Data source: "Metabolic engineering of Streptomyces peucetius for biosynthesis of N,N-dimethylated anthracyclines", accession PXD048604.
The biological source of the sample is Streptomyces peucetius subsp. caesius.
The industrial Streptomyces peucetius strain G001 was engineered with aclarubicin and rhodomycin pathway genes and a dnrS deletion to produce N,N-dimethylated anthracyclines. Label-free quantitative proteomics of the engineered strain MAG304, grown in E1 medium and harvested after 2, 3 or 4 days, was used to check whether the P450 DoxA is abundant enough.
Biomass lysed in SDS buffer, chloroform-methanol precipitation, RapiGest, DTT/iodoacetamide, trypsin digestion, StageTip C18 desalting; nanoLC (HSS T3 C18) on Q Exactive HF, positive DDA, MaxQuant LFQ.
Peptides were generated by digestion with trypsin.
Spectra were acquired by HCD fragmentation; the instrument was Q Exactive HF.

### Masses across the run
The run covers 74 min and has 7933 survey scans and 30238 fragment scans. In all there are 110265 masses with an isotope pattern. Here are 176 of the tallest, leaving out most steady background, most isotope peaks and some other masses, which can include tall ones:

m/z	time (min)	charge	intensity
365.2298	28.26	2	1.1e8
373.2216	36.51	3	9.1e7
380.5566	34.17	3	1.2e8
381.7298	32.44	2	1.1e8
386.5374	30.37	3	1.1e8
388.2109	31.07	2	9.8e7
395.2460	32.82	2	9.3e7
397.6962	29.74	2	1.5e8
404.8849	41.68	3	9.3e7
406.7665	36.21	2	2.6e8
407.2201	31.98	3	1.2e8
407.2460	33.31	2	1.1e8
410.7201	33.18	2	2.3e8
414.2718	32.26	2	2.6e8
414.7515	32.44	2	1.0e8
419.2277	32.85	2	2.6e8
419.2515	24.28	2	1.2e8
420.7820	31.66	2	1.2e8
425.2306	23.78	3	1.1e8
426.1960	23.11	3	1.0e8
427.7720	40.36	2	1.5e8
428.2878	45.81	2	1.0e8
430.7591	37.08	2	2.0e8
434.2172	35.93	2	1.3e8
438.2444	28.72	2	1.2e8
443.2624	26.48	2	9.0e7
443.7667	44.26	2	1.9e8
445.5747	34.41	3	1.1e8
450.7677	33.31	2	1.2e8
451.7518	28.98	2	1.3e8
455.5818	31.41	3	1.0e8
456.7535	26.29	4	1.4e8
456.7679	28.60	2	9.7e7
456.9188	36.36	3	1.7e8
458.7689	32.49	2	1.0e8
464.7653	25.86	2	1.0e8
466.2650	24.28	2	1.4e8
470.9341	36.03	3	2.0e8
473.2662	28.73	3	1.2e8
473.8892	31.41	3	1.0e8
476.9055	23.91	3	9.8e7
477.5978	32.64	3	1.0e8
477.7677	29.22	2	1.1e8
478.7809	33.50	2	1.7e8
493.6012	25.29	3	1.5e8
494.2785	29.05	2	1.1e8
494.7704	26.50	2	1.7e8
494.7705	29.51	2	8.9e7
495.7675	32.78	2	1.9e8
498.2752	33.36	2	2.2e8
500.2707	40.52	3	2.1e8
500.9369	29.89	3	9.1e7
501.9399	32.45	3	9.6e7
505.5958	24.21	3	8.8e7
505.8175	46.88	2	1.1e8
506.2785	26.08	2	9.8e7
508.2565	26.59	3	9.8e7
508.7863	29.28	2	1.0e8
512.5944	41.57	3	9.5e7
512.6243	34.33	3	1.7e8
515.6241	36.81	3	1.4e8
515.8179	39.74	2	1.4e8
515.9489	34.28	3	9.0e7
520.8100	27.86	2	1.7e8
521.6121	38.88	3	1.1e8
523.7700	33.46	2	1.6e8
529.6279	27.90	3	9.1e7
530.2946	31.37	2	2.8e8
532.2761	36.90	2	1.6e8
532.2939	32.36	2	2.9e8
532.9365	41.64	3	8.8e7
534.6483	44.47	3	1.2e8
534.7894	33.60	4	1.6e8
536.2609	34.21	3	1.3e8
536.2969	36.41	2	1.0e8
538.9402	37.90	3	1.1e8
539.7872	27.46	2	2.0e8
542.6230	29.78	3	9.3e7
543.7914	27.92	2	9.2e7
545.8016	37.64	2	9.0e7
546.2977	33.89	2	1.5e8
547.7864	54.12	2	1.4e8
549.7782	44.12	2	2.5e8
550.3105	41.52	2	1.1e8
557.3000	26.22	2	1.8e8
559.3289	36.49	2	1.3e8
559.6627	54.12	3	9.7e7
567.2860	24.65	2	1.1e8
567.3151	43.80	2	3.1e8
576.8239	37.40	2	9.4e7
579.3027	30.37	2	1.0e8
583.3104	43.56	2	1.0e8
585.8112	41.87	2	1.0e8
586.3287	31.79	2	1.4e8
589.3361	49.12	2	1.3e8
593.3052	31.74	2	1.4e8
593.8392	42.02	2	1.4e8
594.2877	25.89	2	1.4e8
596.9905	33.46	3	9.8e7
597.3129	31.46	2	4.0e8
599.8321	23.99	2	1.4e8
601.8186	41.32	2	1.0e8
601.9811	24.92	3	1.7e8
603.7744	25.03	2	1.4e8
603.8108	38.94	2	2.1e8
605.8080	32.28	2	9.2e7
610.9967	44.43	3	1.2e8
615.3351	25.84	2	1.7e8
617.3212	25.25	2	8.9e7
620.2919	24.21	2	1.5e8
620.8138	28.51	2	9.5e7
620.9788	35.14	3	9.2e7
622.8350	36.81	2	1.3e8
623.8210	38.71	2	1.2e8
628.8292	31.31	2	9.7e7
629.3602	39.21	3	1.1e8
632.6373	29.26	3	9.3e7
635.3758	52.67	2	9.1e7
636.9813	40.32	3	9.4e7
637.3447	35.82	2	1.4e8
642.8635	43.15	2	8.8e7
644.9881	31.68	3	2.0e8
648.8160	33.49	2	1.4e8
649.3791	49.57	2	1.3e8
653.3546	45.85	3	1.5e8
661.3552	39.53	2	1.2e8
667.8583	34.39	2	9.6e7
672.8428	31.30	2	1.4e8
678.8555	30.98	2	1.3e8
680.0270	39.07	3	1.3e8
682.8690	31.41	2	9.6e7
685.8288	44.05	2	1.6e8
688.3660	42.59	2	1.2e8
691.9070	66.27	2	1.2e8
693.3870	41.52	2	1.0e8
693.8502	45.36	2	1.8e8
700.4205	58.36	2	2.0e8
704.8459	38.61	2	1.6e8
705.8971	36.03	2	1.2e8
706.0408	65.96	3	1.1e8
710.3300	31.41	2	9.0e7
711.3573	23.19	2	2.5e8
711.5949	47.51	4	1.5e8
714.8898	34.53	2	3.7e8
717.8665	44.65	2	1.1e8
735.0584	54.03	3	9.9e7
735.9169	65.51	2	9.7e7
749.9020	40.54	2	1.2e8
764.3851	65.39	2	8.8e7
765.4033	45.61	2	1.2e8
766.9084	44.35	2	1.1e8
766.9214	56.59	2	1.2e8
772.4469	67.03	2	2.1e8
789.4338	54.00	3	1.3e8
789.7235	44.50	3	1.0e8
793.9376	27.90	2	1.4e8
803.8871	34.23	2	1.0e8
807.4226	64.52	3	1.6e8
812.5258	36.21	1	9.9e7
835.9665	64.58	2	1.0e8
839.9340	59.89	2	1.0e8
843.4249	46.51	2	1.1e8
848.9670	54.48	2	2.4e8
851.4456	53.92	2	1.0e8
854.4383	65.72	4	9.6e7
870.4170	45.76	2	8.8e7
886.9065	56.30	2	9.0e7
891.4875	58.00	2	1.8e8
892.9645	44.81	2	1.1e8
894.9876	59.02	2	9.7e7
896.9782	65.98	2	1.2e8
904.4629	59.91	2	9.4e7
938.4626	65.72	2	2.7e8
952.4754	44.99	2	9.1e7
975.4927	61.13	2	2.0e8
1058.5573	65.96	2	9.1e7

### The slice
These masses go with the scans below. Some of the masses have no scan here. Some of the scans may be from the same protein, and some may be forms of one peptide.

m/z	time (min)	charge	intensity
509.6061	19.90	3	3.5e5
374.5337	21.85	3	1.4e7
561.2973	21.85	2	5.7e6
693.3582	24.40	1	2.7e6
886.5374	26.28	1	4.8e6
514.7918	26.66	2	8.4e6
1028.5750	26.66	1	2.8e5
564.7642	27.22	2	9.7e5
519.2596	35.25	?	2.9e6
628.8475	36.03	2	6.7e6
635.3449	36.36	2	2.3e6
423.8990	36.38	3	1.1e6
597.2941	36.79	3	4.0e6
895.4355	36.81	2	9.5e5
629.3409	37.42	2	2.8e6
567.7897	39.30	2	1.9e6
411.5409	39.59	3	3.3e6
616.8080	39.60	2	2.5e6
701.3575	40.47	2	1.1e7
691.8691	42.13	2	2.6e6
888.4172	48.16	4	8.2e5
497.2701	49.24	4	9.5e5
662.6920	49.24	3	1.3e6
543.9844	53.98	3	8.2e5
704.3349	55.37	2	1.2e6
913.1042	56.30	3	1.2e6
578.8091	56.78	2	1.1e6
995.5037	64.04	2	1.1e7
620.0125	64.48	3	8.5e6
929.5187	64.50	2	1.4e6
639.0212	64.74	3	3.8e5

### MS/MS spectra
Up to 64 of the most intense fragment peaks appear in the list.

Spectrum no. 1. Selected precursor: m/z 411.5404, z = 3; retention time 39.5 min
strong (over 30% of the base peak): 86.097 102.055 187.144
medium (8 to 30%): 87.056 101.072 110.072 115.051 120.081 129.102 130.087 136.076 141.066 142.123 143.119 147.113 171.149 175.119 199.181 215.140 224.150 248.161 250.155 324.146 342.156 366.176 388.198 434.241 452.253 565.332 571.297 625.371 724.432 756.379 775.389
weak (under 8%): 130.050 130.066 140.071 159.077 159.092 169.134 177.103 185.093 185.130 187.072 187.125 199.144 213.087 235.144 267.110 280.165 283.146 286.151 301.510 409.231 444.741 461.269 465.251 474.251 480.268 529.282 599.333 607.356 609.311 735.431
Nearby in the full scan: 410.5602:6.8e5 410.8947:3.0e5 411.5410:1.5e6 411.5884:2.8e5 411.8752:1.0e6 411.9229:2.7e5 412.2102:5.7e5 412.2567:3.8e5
Fragment annotation: y1 +K at 147.113; y2 +T at 248.161; y3 +W at 434.241; y4 +H at 571.297; y4^2+ at 286.151; y6 +GF at 775.389; y6^2+ at 388.198; y7^2+ +I at 444.741; b2 +GG at 115.051; y1-18 at 129.102; y1-17 at 130.087; a2 at 87.056; internal GFH at 342.156; L/I immonium at 86.097; E immonium at 102.055; H immonium at 110.072; F immonium at 120.081; W immonium at 159.092
Shortlist:
1) GGETIGFHWTK | 0.99

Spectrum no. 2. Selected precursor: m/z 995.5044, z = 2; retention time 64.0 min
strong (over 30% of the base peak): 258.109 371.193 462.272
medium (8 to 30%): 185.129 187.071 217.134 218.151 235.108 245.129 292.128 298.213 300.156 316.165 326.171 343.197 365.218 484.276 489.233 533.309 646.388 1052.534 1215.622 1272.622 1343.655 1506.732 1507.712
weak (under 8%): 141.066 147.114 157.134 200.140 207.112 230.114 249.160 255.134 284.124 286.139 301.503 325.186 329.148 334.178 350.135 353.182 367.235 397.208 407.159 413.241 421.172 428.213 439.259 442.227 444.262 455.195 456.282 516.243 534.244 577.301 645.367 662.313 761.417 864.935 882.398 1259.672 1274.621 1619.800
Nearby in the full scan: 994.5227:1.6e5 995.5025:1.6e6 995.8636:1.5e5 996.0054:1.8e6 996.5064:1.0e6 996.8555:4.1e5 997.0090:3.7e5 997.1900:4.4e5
Fragment annotation: -
Shortlist: no confident match

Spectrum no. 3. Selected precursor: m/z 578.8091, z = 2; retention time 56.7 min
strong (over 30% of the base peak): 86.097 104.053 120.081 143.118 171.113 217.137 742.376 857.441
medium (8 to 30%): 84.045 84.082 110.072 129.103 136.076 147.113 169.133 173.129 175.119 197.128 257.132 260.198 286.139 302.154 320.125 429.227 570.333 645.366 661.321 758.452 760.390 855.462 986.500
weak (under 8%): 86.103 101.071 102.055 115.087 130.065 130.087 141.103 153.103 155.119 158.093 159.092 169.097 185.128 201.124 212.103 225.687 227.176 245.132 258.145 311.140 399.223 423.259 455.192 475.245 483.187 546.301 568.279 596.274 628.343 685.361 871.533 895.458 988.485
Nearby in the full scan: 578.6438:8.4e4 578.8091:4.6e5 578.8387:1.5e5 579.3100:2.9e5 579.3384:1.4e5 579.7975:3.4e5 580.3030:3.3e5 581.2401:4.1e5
Fragment annotation: y1 +K at 147.113; y2 +L at 260.198; y3 +Y at 423.259; y4 +F at 570.333; y5 +D at 685.361; y6 +G at 742.376; y7 +L at 855.462; y8 +M at 986.500; b2 +AV at 171.113; b3 +M at 302.154; y1-18 at 129.103; y1-17 at 130.087; b2-18 at 153.103; a2 at 143.118; internal ML-28 at 217.137; internal ML at 245.132; internal LGD at 286.139; internal FY at 311.140; internal GDF at 320.125; internal GDFY at 483.187; K-17 immonium at 84.082; L/I immonium at 86.097; M immonium at 104.053; F immonium at 120.081; Y immonium at 136.076
Shortlist:
1) AVMLGDFYLK | 0.99
Protein: TerD family protein (OGH68_24290, A0ABY6IBB1)

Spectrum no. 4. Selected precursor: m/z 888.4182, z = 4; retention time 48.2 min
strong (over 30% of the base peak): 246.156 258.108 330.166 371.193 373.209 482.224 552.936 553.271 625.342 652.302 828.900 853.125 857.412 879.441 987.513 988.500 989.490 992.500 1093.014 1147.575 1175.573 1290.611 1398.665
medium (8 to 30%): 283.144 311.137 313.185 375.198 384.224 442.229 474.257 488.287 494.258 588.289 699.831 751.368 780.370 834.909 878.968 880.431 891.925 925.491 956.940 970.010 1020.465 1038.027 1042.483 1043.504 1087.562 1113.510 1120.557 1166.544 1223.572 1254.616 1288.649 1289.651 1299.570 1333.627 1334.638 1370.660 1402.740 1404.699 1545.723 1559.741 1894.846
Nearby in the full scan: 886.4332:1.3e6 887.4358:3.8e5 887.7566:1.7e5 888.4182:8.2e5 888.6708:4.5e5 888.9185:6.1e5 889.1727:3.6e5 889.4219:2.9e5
Fragment annotation: y2 +AR at 246.156; y3 +E at 375.198; y4 +I at 488.287; y5 +H at 625.342; y9 at 987.513; y9^2+ at 494.258; y11 +GM at 1175.573; y11^2+ at 588.289; y12 +N[Deamidated] at 1290.611; y15 +PTA at 1559.741; y15^2+ at 780.370; y16^2+ +P at 828.900; y16^3+ at 552.936; y17^2+ +G at 857.412; y21^3+ at 751.368; b3 +SLE at 330.166; b10 at 1113.510; b12 +WV at 1398.665; b12^2+ at 699.831; b13 +F at 1545.723; b16 +YEG at 1894.846; internal LEQ at 371.193; internal PPTAN[Deamidated] at 482.224; y16^3+ isotope at 553.271
Shortlist:
1) SLEQSEGRPEWVFYEGPPTAN[Deamidated]GMPGAHHIEAR | 0.90
Protein: Isoleucine--tRNA ligase (ileS, A0ABY6I3Z1)

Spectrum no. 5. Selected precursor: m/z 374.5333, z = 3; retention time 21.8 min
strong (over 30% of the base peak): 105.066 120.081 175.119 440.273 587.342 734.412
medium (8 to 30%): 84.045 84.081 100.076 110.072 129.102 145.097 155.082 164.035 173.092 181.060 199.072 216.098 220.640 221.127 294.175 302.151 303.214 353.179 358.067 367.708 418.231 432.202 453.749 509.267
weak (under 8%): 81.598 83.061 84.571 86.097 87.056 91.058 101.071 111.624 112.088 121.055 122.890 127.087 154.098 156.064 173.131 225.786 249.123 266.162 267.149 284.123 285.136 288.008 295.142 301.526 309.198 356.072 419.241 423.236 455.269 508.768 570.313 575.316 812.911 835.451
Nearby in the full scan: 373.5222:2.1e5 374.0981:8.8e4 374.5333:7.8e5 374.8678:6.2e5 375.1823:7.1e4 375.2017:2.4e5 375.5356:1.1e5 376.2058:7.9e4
Fragment annotation: y1 +R at 175.119; y2 +K at 303.214; y3 +H at 440.273; y3^2+ at 220.640; y4 +F at 587.342; y4^2+ at 294.175; y5 +F at 734.412; y5^2+ at 367.708; y6 +T at 835.451; y6^2+ at 418.231; y7^2+ +A at 453.749; b2 +SQ at 216.098; y4-17 at 570.313; y8-17^2+ at 509.267; b2-17 at 199.072; internal AT-28 at 145.097; internal AT-18 at 155.082; internal AT at 173.092; internal TF-28 at 221.127; internal TF at 249.123; internal HK at 266.162; internal FF-28 at 267.149; internal FH at 285.136; internal FF at 295.142; internal FFH at 432.202; Q-17 immonium at 84.045; K-17 immonium at 84.081; Q immonium at 101.071; H immonium at 110.072; R-17 immonium at 112.088; F immonium at 120.081
Shortlist:
1) SQATFFHKR | 0.99

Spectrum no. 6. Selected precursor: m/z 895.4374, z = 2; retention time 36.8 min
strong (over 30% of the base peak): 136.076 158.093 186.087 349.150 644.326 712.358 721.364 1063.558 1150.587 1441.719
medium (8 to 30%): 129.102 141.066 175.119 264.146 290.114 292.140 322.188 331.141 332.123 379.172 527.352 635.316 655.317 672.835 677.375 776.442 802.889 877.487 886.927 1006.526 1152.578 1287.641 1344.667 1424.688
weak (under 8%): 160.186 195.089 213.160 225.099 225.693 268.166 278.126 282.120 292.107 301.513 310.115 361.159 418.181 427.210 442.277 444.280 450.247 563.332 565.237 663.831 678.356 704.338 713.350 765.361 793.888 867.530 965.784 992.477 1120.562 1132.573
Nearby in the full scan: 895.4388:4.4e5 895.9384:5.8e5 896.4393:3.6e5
Fragment annotation: y1 +R at 175.119; y2 +F at 322.188; y3 +Q at 450.247; y4 +L at 563.332; y5 +N at 677.375; y6 +V at 776.442; y7 +T at 877.487; y8 +E at 1006.526; y9 +G at 1063.558; y10 +S at 1150.587; y11 +H at 1287.641; y11^2+ at 644.326; y12 +G at 1344.667; y12^2+ at 672.835; y13 +P at 1441.719; y13^2+ at 721.364; y14^2+ +Y at 802.889; b2 +NA at 186.087; b3 +Y at 349.150; y10-18 at 1132.573; y11-18^2+ at 635.316; y12-18^2+ at 663.831; y13-17 at 1424.688; y13-18^2+ at 712.358; y14-18^2+ at 793.888; b3-18 at 331.141; b3-17 at 332.123; a2 at 158.093; parent-17^2+ at 886.927; internal GH at 195.089; internal HS at 225.099; internal GHS at 282.120; internal PGH at 292.140; internal PGHS at 379.172; internal PGHSGE at 565.237; Y immonium at 136.076
Shortlist:
1) NAYPGHSGETVNLQFR | 0.99
Protein: TerD family protein (OGH68_24290, A0ABY6IBB1)

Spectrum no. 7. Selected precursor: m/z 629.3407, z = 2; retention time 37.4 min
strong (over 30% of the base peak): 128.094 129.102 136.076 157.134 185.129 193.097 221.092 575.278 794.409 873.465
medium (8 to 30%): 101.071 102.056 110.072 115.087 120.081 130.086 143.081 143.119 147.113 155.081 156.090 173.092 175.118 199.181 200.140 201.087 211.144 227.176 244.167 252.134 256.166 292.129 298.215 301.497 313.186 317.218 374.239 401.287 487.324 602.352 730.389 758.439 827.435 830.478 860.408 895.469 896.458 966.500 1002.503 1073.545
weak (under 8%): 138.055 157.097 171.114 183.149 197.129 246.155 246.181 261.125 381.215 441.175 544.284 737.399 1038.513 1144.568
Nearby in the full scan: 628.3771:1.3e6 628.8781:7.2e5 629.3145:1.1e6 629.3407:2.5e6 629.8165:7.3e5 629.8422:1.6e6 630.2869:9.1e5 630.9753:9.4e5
Fragment annotation: y1 +K at 147.113; y2 +V at 246.181; y3 +A at 317.218; y4 +G at 374.239; y5 +L at 487.324; y6 +D at 602.352; y8 +GV at 758.439; y9 +N[Deamidated] at 873.465; y10 +E at 1002.503; y11 +A at 1073.545; y12 +A at 1144.568; b2 +LA at 185.129; b3 +A at 256.166; y1-18 at 129.102; y1-17 at 130.086; a2 at 157.134; E immonium at 102.056
Shortlist:
1) LAAEN[Deamidated]GVDLGAVK | 0.99

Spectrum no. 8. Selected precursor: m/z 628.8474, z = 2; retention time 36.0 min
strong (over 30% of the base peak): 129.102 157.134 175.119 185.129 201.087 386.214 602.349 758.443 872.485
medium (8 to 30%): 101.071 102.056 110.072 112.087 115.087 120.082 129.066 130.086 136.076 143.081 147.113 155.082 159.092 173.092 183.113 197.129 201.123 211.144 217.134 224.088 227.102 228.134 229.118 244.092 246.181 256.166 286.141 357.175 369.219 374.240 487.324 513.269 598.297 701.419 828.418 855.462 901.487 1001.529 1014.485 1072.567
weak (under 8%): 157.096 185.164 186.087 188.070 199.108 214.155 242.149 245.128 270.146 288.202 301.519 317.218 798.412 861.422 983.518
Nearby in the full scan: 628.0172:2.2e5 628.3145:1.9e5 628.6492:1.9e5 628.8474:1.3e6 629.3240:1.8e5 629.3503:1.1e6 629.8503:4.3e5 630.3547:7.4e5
Against scan 7, the neutral mass is about 0.99 Da lighter. Recurring here: that scan's b3, y1, y2, y3, y4, y5, y6 and y8. Moved by the same mass: scan 7's y9 to 872.485, y10 to 1001.529, y11 to 1072.567.
Fragment annotation: y1 +K at 147.113; y2 +V at 246.181; y3 +A at 317.218; y4 +G at 374.240; y5 +L at 487.324; y6 +D at 602.349; y7 +V at 701.419; y8 +G at 758.443; y9 +N at 872.485; y10 +E at 1001.529; y11 +A at 1072.567; b2 +LA at 185.129; b3 +A at 256.166; y1-18 at 129.102; y1-17 at 130.086; y9-17 at 855.462; y10-18 at 983.518; a2 at 157.134; internal GA-28 at 101.071; internal AA-28 at 115.087; internal GA at 129.066; internal AA at 143.081; internal GV at 157.096; internal AE-28 at 173.092; internal AE at 201.087; internal DL-28 at 201.123; internal GAV at 228.134; internal DL at 229.118; internal LGA at 242.149; internal EN at 244.092; internal DLG at 286.141; internal DLGA at 357.175; E immonium at 102.056
Shortlist:
1) LAAENGVDLGAVK | 0.99

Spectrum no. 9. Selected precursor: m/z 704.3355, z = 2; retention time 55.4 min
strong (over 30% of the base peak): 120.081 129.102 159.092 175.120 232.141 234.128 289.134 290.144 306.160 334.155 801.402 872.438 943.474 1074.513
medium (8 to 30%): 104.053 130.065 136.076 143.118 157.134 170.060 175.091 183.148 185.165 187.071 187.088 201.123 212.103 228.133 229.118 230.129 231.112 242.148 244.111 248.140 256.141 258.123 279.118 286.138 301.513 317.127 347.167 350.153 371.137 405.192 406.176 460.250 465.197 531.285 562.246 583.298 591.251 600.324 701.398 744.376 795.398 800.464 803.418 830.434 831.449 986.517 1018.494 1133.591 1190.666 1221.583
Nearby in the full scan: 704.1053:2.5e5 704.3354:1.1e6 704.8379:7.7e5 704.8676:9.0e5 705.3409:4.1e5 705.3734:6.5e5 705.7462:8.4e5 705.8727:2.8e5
Fragment annotation: y1 +R at 175.120; y5 at 600.324; y7 +GS at 744.376; y8 +G at 801.402; y9 +A at 872.438; y10 +A at 943.474; y11 +M at 1074.513; y12 +F at 1221.583; b2 +WF at 334.155; b3 +M at 465.197; y5-17 at 583.298; a2 at 306.160; internal WA-28 at 230.129; internal WA at 258.123; internal FM at 279.118; internal FMA at 350.153; M immonium at 104.053; F immonium at 120.081; W immonium at 159.092
Shortlist:
1) WFMAAGGSPWAAR | 0.99
Protein: Isoleucine--tRNA ligase (ileS, A0ABY6I3Z1)

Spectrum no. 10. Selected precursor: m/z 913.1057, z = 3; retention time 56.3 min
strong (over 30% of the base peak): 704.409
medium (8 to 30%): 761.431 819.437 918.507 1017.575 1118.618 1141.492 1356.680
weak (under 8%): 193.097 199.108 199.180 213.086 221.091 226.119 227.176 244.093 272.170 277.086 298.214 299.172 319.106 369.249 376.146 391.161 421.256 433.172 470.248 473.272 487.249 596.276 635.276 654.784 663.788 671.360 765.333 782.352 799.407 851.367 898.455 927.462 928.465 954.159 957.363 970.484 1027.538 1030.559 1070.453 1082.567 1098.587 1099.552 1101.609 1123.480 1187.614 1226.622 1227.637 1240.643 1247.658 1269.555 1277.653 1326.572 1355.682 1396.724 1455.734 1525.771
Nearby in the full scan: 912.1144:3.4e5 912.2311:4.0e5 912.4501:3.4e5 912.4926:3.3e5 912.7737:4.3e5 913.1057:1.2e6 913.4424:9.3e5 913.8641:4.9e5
Fragment annotation: y3 +FVR at 421.256; y6 +PSV at 704.409; y7 +D at 819.437; y8 +V at 918.507; y9 +V at 1017.575; y10 +T at 1118.618; y11 +E at 1247.658; b3 +C[Carbamidomethyl]GT at 319.106; b9 at 957.363; b10 +L at 1070.453; b11 +A at 1141.492; b12 +Q at 1269.555; b12^2+ at 635.276; b13 +G at 1326.572; b13^2+ at 663.788; b11-18 at 1123.480; b13-18^2+ at 654.784; b16-18^2+ at 851.367; internal GY-28 at 193.097; internal DP at 213.086; internal GY at 221.091
Shortlist:
1) C[Carbamidomethyl]GTGLSDHELAQGYETVVDPSVFVR picked at isotope +1 | 0.99
Protein: Isoleucine--tRNA ligase (ileS, A0ABY6I3Z1)

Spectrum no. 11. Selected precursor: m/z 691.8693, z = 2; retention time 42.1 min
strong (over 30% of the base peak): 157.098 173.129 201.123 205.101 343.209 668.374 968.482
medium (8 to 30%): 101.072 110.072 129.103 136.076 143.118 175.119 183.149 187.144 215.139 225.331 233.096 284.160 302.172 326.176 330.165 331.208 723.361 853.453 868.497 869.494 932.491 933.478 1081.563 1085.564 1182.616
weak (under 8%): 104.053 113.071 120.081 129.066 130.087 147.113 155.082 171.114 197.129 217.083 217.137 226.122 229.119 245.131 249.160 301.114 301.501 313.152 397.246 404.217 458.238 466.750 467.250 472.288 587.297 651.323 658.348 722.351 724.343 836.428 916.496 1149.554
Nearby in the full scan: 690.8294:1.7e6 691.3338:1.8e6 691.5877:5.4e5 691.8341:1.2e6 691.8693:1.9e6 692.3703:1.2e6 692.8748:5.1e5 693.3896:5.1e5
Fragment annotation: y1 +R at 175.119; y3 +PA at 343.209; y4 +D at 458.238; y6 +PL at 668.374; y8 +GQ at 853.453; y9 +D at 968.482; y10 +L at 1081.563; y11 +T at 1182.616; b2 +SI at 201.123; b3 +T at 302.172; y8-17 at 836.428; b3-18 at 284.160; b4-18 at 397.246; a2 at 173.129; internal IT-28 at 187.144; internal IT-18 at 197.129; internal IT at 215.139; internal LD at 229.119; internal DGQ at 301.114; internal TLD at 330.165; Q immonium at 101.072
Shortlist:
1) SITLDGQPLDPAR | 0.99

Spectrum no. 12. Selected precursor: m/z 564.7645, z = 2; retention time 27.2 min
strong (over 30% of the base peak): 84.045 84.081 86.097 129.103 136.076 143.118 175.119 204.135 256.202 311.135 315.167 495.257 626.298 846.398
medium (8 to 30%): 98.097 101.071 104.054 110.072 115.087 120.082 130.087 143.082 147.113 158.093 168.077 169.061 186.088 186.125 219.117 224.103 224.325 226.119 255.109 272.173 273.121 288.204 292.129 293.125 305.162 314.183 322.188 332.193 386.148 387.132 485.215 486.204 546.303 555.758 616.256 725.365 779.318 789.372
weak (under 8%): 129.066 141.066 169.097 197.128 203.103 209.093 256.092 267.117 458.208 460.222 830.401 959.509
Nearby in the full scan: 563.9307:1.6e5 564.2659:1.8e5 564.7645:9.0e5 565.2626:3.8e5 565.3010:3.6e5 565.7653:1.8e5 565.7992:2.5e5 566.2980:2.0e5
Fragment annotation: y1 +K at 147.113; y2 +G at 204.135; y3 +Q at 332.193; y4 +Y at 495.257; y5 +M at 626.298; y6 +V at 725.365; b2 +QG at 186.088; b3 +S at 273.121; y1-18 at 129.103; y1-17 at 130.087; y2-18 at 186.125; y3-18 at 314.183; y3-17 at 315.167; b2-18 at 168.077; b2-17 at 169.061; b3-18 at 255.109; b3-17 at 256.092; b4-18 at 386.148; b4-17 at 387.132; b5-18 at 485.215; b5-17 at 486.204; b6-18 at 616.256; b7-18 at 779.318; a1 at 101.071; a2 at 158.093; parent-18^2+ at 555.758; Q-17 immonium at 84.045; K-17 immonium at 84.081; M immonium at 104.054; Y immonium at 136.076
Shortlist:
1) QGSMVMYQGK | 0.99
Protein: TerD family protein (OGH68_24290, A0ABY6IBB1)

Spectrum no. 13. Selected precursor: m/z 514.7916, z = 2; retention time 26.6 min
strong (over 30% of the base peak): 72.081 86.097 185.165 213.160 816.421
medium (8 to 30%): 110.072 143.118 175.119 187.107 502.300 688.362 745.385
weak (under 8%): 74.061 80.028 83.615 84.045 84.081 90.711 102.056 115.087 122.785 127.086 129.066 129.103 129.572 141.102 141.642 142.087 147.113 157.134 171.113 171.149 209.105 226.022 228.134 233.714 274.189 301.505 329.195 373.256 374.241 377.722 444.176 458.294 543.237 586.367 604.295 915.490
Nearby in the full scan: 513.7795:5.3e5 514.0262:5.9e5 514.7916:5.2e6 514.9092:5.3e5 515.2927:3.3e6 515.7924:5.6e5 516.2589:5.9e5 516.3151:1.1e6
Fragment annotation: y1 +R at 175.119; y2 +V at 274.189; y3 +V at 373.256; y4 +E at 502.300; y6 +GE at 688.362; y7 +G at 745.385; y8 +A at 816.421; y9 +V at 915.490; b2 +IV at 213.160; a2 at 185.165; internal AG at 129.066; internal VA-28 at 143.118; internal VA at 171.113; internal VAG at 228.134; V immonium at 72.081; E-18 immonium at 84.045; L/I immonium at 86.097; E immonium at 102.056
Shortlist:
1) IVAGGEEVVR | 0.99
Protein: TerD family protein (OGH68_24290, A0ABY6IBB1)

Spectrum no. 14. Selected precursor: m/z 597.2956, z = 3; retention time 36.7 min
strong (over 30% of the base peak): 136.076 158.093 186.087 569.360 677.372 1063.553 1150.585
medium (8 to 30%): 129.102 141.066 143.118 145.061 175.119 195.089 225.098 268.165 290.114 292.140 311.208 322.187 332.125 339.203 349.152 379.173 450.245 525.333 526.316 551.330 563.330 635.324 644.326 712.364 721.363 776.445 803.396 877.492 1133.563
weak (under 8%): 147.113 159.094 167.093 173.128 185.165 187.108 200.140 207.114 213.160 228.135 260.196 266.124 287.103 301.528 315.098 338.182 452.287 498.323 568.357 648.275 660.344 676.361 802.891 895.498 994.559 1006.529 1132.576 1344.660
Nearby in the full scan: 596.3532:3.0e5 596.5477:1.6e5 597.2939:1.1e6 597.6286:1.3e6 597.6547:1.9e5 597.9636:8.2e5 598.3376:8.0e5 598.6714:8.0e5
The same neutral mass as scan 6, in a different charge state and at about the same time. Recurring here: scan 6's y7, y8, y9, y10, y11^2+, y12, y13^2+ and y14^2+.
Fragment annotation: y1 +R at 175.119; y2 +F at 322.187; y3 +Q at 450.245; y4 +L at 563.330; y5 +N at 677.372; y6 +V at 776.445; y7 +T at 877.492; y8 +E at 1006.529; y9 +G at 1063.553; y10 +S at 1150.585; y11^2+ +H at 644.326; y12 +G at 1344.660; y13^2+ +P at 721.363; y14^2+ +Y at 802.891; b2 +NA at 186.087; b3 +Y at 349.152; y5-17 at 660.344; y10-18 at 1132.576; y10-17 at 1133.563; y11-18^2+ at 635.324; y13-18^2+ at 712.364; b3-17 at 332.125; a2 at 158.093; internal SG at 145.061; internal GH-28 at 167.093; internal GH at 195.089; internal NL-28 at 200.140; internal HS at 225.098; internal NL at 228.135; internal PGH at 292.140; internal PGHS at 379.173; Y immonium at 136.076; y14^2+ isotope at 803.396
Shortlist:
1) NAYPGHSGETVNLQFR | 0.99
Protein: TerD family protein (OGH68_24290, A0ABY6IBB1)

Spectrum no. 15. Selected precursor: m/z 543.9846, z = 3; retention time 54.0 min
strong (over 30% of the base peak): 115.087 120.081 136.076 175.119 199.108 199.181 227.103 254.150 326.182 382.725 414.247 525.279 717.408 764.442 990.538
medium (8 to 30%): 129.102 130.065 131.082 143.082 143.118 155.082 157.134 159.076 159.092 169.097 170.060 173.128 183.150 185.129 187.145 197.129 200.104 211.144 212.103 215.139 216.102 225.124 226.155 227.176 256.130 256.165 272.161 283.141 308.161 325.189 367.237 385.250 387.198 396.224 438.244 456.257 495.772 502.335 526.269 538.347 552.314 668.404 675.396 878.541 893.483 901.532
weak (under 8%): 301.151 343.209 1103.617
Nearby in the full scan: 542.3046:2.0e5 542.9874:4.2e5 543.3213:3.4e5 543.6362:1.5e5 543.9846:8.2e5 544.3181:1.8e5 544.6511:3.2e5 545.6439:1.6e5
Fragment annotation: y1 +R at 175.119; y4 +HLL at 538.347; y6 +PE at 764.442; y6^2+ at 382.725; y7 +E at 893.483; y8 +P at 990.538; y8^2+ at 495.772; y9 +L at 1103.617; y9^2+ at 552.314; b2 +AA at 143.082; b3 +G at 200.104; b4 +T at 301.151; y7-18^2+ at 438.244; b4-18 at 283.141; b5-18 at 396.224; a2 at 115.087; internal GTL-18 at 254.150; internal GTL at 272.161
Shortlist:
1) AAGTLLLPEPEHLLR | 0.99

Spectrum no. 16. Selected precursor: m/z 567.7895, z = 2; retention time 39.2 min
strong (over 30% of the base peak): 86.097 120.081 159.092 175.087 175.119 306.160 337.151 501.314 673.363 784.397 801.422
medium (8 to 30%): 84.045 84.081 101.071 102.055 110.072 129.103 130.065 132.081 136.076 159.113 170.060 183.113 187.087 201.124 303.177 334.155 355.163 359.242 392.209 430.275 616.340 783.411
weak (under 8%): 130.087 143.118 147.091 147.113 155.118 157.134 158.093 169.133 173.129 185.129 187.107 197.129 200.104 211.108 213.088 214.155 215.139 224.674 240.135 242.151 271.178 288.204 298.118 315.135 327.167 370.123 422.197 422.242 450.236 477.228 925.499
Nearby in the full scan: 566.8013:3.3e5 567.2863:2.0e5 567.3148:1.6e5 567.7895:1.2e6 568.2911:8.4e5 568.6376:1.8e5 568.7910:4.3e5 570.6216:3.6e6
Fragment annotation: y1 +R at 175.119; y2 +L at 288.204; y3 +A at 359.242; y4 +A at 430.275; y5 +A at 501.314; y6 +D at 616.340; y7 +G at 673.363; y8 +Q at 801.422; b2 +FW at 334.155; y1-17 at 158.093; y2-17 at 271.178; y8-18 at 783.411; y8-17 at 784.397; y8-18^2+ at 392.209; a2 at 306.160; internal AL-28 at 157.134; internal AL at 185.129; Q-17 immonium at 84.045; L/I immonium at 86.097; Q immonium at 101.071; F immonium at 120.081; W immonium at 159.092
Shortlist:
1) FWQGDAAALR | 0.99
Protein: Isoleucine--tRNA ligase (ileS, A0ABY6I3Z1)

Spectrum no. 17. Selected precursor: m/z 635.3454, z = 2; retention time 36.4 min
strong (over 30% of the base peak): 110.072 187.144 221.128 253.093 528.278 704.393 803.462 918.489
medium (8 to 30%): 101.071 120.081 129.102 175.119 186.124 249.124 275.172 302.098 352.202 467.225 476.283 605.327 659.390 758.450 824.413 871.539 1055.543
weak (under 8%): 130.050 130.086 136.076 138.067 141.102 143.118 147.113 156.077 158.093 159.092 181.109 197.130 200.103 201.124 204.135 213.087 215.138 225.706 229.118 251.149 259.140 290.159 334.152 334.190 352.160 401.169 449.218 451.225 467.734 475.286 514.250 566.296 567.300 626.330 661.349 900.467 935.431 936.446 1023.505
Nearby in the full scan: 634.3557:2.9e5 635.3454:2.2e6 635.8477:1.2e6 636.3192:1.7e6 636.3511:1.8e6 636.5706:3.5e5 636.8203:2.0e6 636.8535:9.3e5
Fragment annotation: y1 +R at 175.119; y4 +TVT at 476.283; y5 +E at 605.327; y6 +V at 704.393; y7 +V at 803.462; y8 +D at 918.489; y9 +H at 1055.543; y9^2+ at 528.278; b2 +TL at 215.138; b3 +H at 352.202; b4 +D at 467.225; b5 +V at 566.296; y1-17 at 158.093; y2-17 at 259.140; b2-18 at 197.130; b3-18 at 334.190; b4-18 at 449.218; a2 at 187.144; internal TV at 201.124; internal VE at 229.118; internal LH at 251.149; internal HD at 253.093; internal HDV at 352.160; H immonium at 110.072
Shortlist:
1) TLHDVVETVTR | 0.99
Protein: Isoleucine--tRNA ligase (ileS, A0ABY6I3Z1)

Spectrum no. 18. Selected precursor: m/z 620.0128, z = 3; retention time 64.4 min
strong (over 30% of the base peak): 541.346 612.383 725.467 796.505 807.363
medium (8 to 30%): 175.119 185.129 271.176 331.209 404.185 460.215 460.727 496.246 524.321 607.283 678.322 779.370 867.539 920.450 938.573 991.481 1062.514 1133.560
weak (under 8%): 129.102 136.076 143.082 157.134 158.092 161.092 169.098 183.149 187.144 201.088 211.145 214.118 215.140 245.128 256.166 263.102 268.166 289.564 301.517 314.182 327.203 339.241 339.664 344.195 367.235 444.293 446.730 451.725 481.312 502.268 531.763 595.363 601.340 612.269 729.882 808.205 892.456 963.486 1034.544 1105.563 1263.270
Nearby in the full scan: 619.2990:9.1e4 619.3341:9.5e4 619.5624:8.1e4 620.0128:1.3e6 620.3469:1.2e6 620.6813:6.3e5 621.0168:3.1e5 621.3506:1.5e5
Fragment annotation: y1 +R at 175.119; y3 +GV at 331.209; y4 +I at 444.293; y5 +P at 541.346; y5^2+ at 271.176; y6 +A at 612.383; y7 +L at 725.467; y8 +A at 796.505; y9 +A at 867.539; y10 +A at 938.573; b4 at 460.215; b5 +F at 607.283; b6 +A at 678.322; b6^2+ at 339.664; b7 +E at 807.363; b7^2+ at 404.185; b8 +I at 920.450; b8^2+ at 460.727; b9 +A at 991.481; b9^2+ at 496.246; b10 +A at 1062.514; b10^2+ at 531.763; b11 +A at 1133.560; y1-17 at 158.092; y3-17 at 314.182; y5-17 at 524.321; b8-18^2+ at 451.725; a7 at 779.370; a8 at 892.456; a9 at 963.486; a11 at 1105.563; internal AA at 143.082; internal IA-28 at 157.134; internal AP at 169.098; internal PI-28 at 183.149; internal IA at 185.129; internal AE at 201.088; internal PI at 211.145; internal AAA at 214.118; internal IAA at 256.166; internal DF at 263.102; internal PIG at 268.166; internal IAAA at 327.203; internal PIGV at 367.235
Shortlist:
1) RTSDFAEIAAALAPIGVR | 0.99

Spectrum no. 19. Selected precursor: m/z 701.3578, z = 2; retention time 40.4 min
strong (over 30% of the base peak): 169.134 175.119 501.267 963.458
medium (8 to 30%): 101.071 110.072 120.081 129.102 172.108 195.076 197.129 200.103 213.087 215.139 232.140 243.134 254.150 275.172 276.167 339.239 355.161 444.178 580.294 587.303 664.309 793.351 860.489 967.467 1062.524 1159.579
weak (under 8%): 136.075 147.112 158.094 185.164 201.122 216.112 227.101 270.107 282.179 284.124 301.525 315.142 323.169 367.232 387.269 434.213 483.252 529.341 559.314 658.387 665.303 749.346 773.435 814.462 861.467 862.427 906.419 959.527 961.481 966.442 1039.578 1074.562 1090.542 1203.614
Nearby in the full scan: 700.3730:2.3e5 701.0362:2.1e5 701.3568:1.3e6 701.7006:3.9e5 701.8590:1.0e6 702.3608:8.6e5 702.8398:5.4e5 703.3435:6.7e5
Fragment annotation: y1 +R at 175.119; y5 at 664.309; y6 +E at 793.351; y8 +GL at 963.458; y9 +V at 1062.524; y10 +P at 1159.579; y10^2+ at 580.294; b2 +IE at 243.134; y1-17 at 158.094; a2 at 215.139; internal PVG at 254.150; internal PVGL at 367.232; Q immonium at 101.071
Shortlist:
1) IEPVGLETEMQR | 0.99

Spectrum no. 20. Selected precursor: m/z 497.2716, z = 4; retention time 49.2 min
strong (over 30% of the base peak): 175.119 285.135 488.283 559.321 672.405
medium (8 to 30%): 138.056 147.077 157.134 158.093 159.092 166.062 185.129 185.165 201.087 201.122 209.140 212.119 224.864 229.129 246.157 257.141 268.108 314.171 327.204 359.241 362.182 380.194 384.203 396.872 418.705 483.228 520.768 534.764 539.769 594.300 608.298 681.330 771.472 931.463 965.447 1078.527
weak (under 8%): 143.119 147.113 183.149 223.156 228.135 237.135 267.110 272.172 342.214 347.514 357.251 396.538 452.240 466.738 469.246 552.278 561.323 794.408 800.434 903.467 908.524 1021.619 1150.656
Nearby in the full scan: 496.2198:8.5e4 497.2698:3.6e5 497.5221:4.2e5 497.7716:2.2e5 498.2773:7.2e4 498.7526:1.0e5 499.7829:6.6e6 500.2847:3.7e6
Fragment annotation: y1 +R at 175.119; y2 +A at 246.157; y3 +L at 359.241; y4 +E at 488.283; y5 +A at 559.321; y6 +L at 672.405; y7 +V at 771.472; y8 +H at 908.524; y9 +L at 1021.619; y10 +E at 1150.656; b2 +FH at 285.135; b3 +V at 384.203; b7^2+ at 418.705; b8 +E at 965.447; b8^2+ at 483.228; b9 +L at 1078.527; b9^2+ at 539.769; b10^2+ +H at 608.298; y1-17 at 158.093; y2-17 at 229.129; y3-17 at 342.214; b6-18 at 681.330; a2 at 257.141; internal LA-28 at 157.134; internal LA at 185.129; internal AE at 201.087; internal HV-28 at 209.140; internal HV at 237.135; internal HE at 267.110; internal LAE at 314.171; internal HEL-18 at 362.182; internal HEL at 380.194
Shortlist:
1) FHVESVHELHVLAELAR | 0.99

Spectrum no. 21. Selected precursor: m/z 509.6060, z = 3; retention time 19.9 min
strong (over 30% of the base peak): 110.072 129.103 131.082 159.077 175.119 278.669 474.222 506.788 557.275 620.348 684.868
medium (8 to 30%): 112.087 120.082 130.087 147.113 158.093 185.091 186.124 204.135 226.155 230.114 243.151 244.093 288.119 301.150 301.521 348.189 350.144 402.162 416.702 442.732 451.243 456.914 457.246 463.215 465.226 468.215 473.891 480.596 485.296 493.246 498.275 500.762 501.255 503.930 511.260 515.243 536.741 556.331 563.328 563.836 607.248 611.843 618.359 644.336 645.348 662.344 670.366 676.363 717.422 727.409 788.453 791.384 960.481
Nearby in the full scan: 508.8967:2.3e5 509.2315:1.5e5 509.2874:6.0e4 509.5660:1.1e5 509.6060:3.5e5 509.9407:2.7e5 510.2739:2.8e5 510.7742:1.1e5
Fragment annotation: y1 +R at 175.119; y4 +PGR at 485.296; y4^2+ at 243.151; y5 +A at 556.331; y5^2+ at 278.669; y9^2+ at 506.788; y10^2+ +I at 563.328; y11^2+ +N at 620.348; y12^2+ +E at 684.868; y12^3+ at 456.914; y13^3+ +A at 480.596; b2 +SA at 159.077; b3 +E at 288.119; b4 +N at 402.162; b5 +I at 515.243; y1-17 at 158.093; y9-17^2+ at 498.275; y11-17^2+ at 611.843; y12-17^2+ at 676.363; a2 at 131.082; parent-17^3+ at 503.930; internal EN at 244.093; R-17 immonium at 112.087; y12^3+ isotope at 457.246
Shortlist:
1) SAENIKVNDAPGRR | 0.99

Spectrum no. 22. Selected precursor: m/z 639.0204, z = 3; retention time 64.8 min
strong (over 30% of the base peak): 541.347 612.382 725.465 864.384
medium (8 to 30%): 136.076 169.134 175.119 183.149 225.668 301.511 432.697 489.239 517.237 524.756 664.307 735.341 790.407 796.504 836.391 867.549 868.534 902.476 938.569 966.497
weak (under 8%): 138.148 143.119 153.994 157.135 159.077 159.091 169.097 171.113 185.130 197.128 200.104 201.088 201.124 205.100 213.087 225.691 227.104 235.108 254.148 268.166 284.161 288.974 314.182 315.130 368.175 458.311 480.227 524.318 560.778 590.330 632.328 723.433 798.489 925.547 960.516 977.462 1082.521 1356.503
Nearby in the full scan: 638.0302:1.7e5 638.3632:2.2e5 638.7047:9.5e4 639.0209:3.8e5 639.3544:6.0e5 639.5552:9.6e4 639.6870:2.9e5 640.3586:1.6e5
Compared with scan 18, the neutral mass is about 57.02 Da heavier. Shared peaks include scan 18's y1, y5, y6, y7, y8, y9 and y10. Shifted by that mass, divided by the ion's charge: scan 18's b4 to 517.237, b5 to 664.307, b6 to 735.341, b6^2+ to 368.175, b7 to 864.384.
Fragment annotation: y1 +R at 175.119; y5 at 541.347; y6 +A at 612.382; y7 +L at 725.465; y8 +A at 796.504; y9 +A at 867.549; y10 +A at 938.569; b4 at 517.237; b5 +F at 664.307; b6 +A at 735.341; b6^2+ at 368.175; b7 +E at 864.384; b7^2+ at 432.697; b8 +I at 977.462; b8^2+ at 489.239; b9^2+ +A at 524.756; y3-17 at 314.182; y5-17 at 524.318; b8-18^2+ at 480.227; a7 at 836.391; internal IG-28 at 143.119; internal IA-28 at 157.135; internal AP at 169.097; internal IG at 171.113; internal IA at 185.130; internal AE at 201.088; internal PIG at 268.166
Shortlist:
1) [Carbamidomethyl]-RTSDFAEIAAALAPIGVR | 0.65

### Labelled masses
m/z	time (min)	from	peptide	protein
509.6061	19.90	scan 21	SAENIKVNDAPGRR	-
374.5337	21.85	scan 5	SQATFFHKR	-
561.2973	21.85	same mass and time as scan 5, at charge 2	SQATFFHKR	-
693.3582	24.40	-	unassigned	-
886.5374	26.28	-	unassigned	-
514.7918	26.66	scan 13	IVAGGEEVVR	TerD family protein (A0ABY6IBB1)
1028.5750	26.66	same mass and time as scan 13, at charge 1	IVAGGEEVVR	TerD family protein (A0ABY6IBB1)
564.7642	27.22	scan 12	QGSMVMYQGK	TerD family protein (A0ABY6IBB1)
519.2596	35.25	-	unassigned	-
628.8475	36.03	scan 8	LAAENGVDLGAVK	-
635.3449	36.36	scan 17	TLHDVVETVTR	ileS
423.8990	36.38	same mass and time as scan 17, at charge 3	TLHDVVETVTR	ileS
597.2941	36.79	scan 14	NAYPGHSGETVNLQFR	TerD family protein (A0ABY6IBB1)
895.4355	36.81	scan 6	NAYPGHSGETVNLQFR	TerD family protein (A0ABY6IBB1)
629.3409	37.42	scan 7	LAAEN[Deamidated]GVDLGAVK	-
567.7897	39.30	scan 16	FWQGDAAALR	ileS
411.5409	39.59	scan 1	GGETIGFHWTK	-
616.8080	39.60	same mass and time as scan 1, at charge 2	GGETIGFHWTK	-
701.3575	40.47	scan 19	IEPVGLETEMQR	-
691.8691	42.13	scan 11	SITLDGQPLDPAR	-
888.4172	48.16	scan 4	SLEQSEGRPEWVFYEGPPTAN[Deamidated]GMPGAHHIEAR	ileS
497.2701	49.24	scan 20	FHVESVHELHVLAELAR	-
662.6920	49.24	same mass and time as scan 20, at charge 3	FHVESVHELHVLAELAR	-
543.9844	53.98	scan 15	AAGTLLLPEPEHLLR	-
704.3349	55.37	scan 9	WFMAAGGSPWAAR	ileS
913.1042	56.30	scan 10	C[Carbamidomethyl]GTGLSDHELAQGYETVVDPSVFVR picked at isotope +1	ileS
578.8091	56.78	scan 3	AVMLGDFYLK	TerD family protein (A0ABY6IBB1)
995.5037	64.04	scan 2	unassigned	-
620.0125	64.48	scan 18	RTSDFAEIAAALAPIGVR	-
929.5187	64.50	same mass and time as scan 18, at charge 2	RTSDFAEIAAALAPIGVR	-
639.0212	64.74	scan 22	[Carbamidomethyl]-RTSDFAEIAAALAPIGVR (uncertain)	-

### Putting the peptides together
- Scans 3, 6, 12, 13 and 14: 4 peptides of TerD family protein (OGH68_24290, A0ABY6IBB1). These scans cover residues 116-125, 138-147, 384-393 and 532-547 of its 561 residues.
- Scans 4, 9, 10, 16 and 17: 5 peptides of Isoleucine--tRNA ligase (ileS, A0ABY6I3Z1). These scans cover residues 35-66, 189-213, 623-635 and 734-754 of its 1045 residues.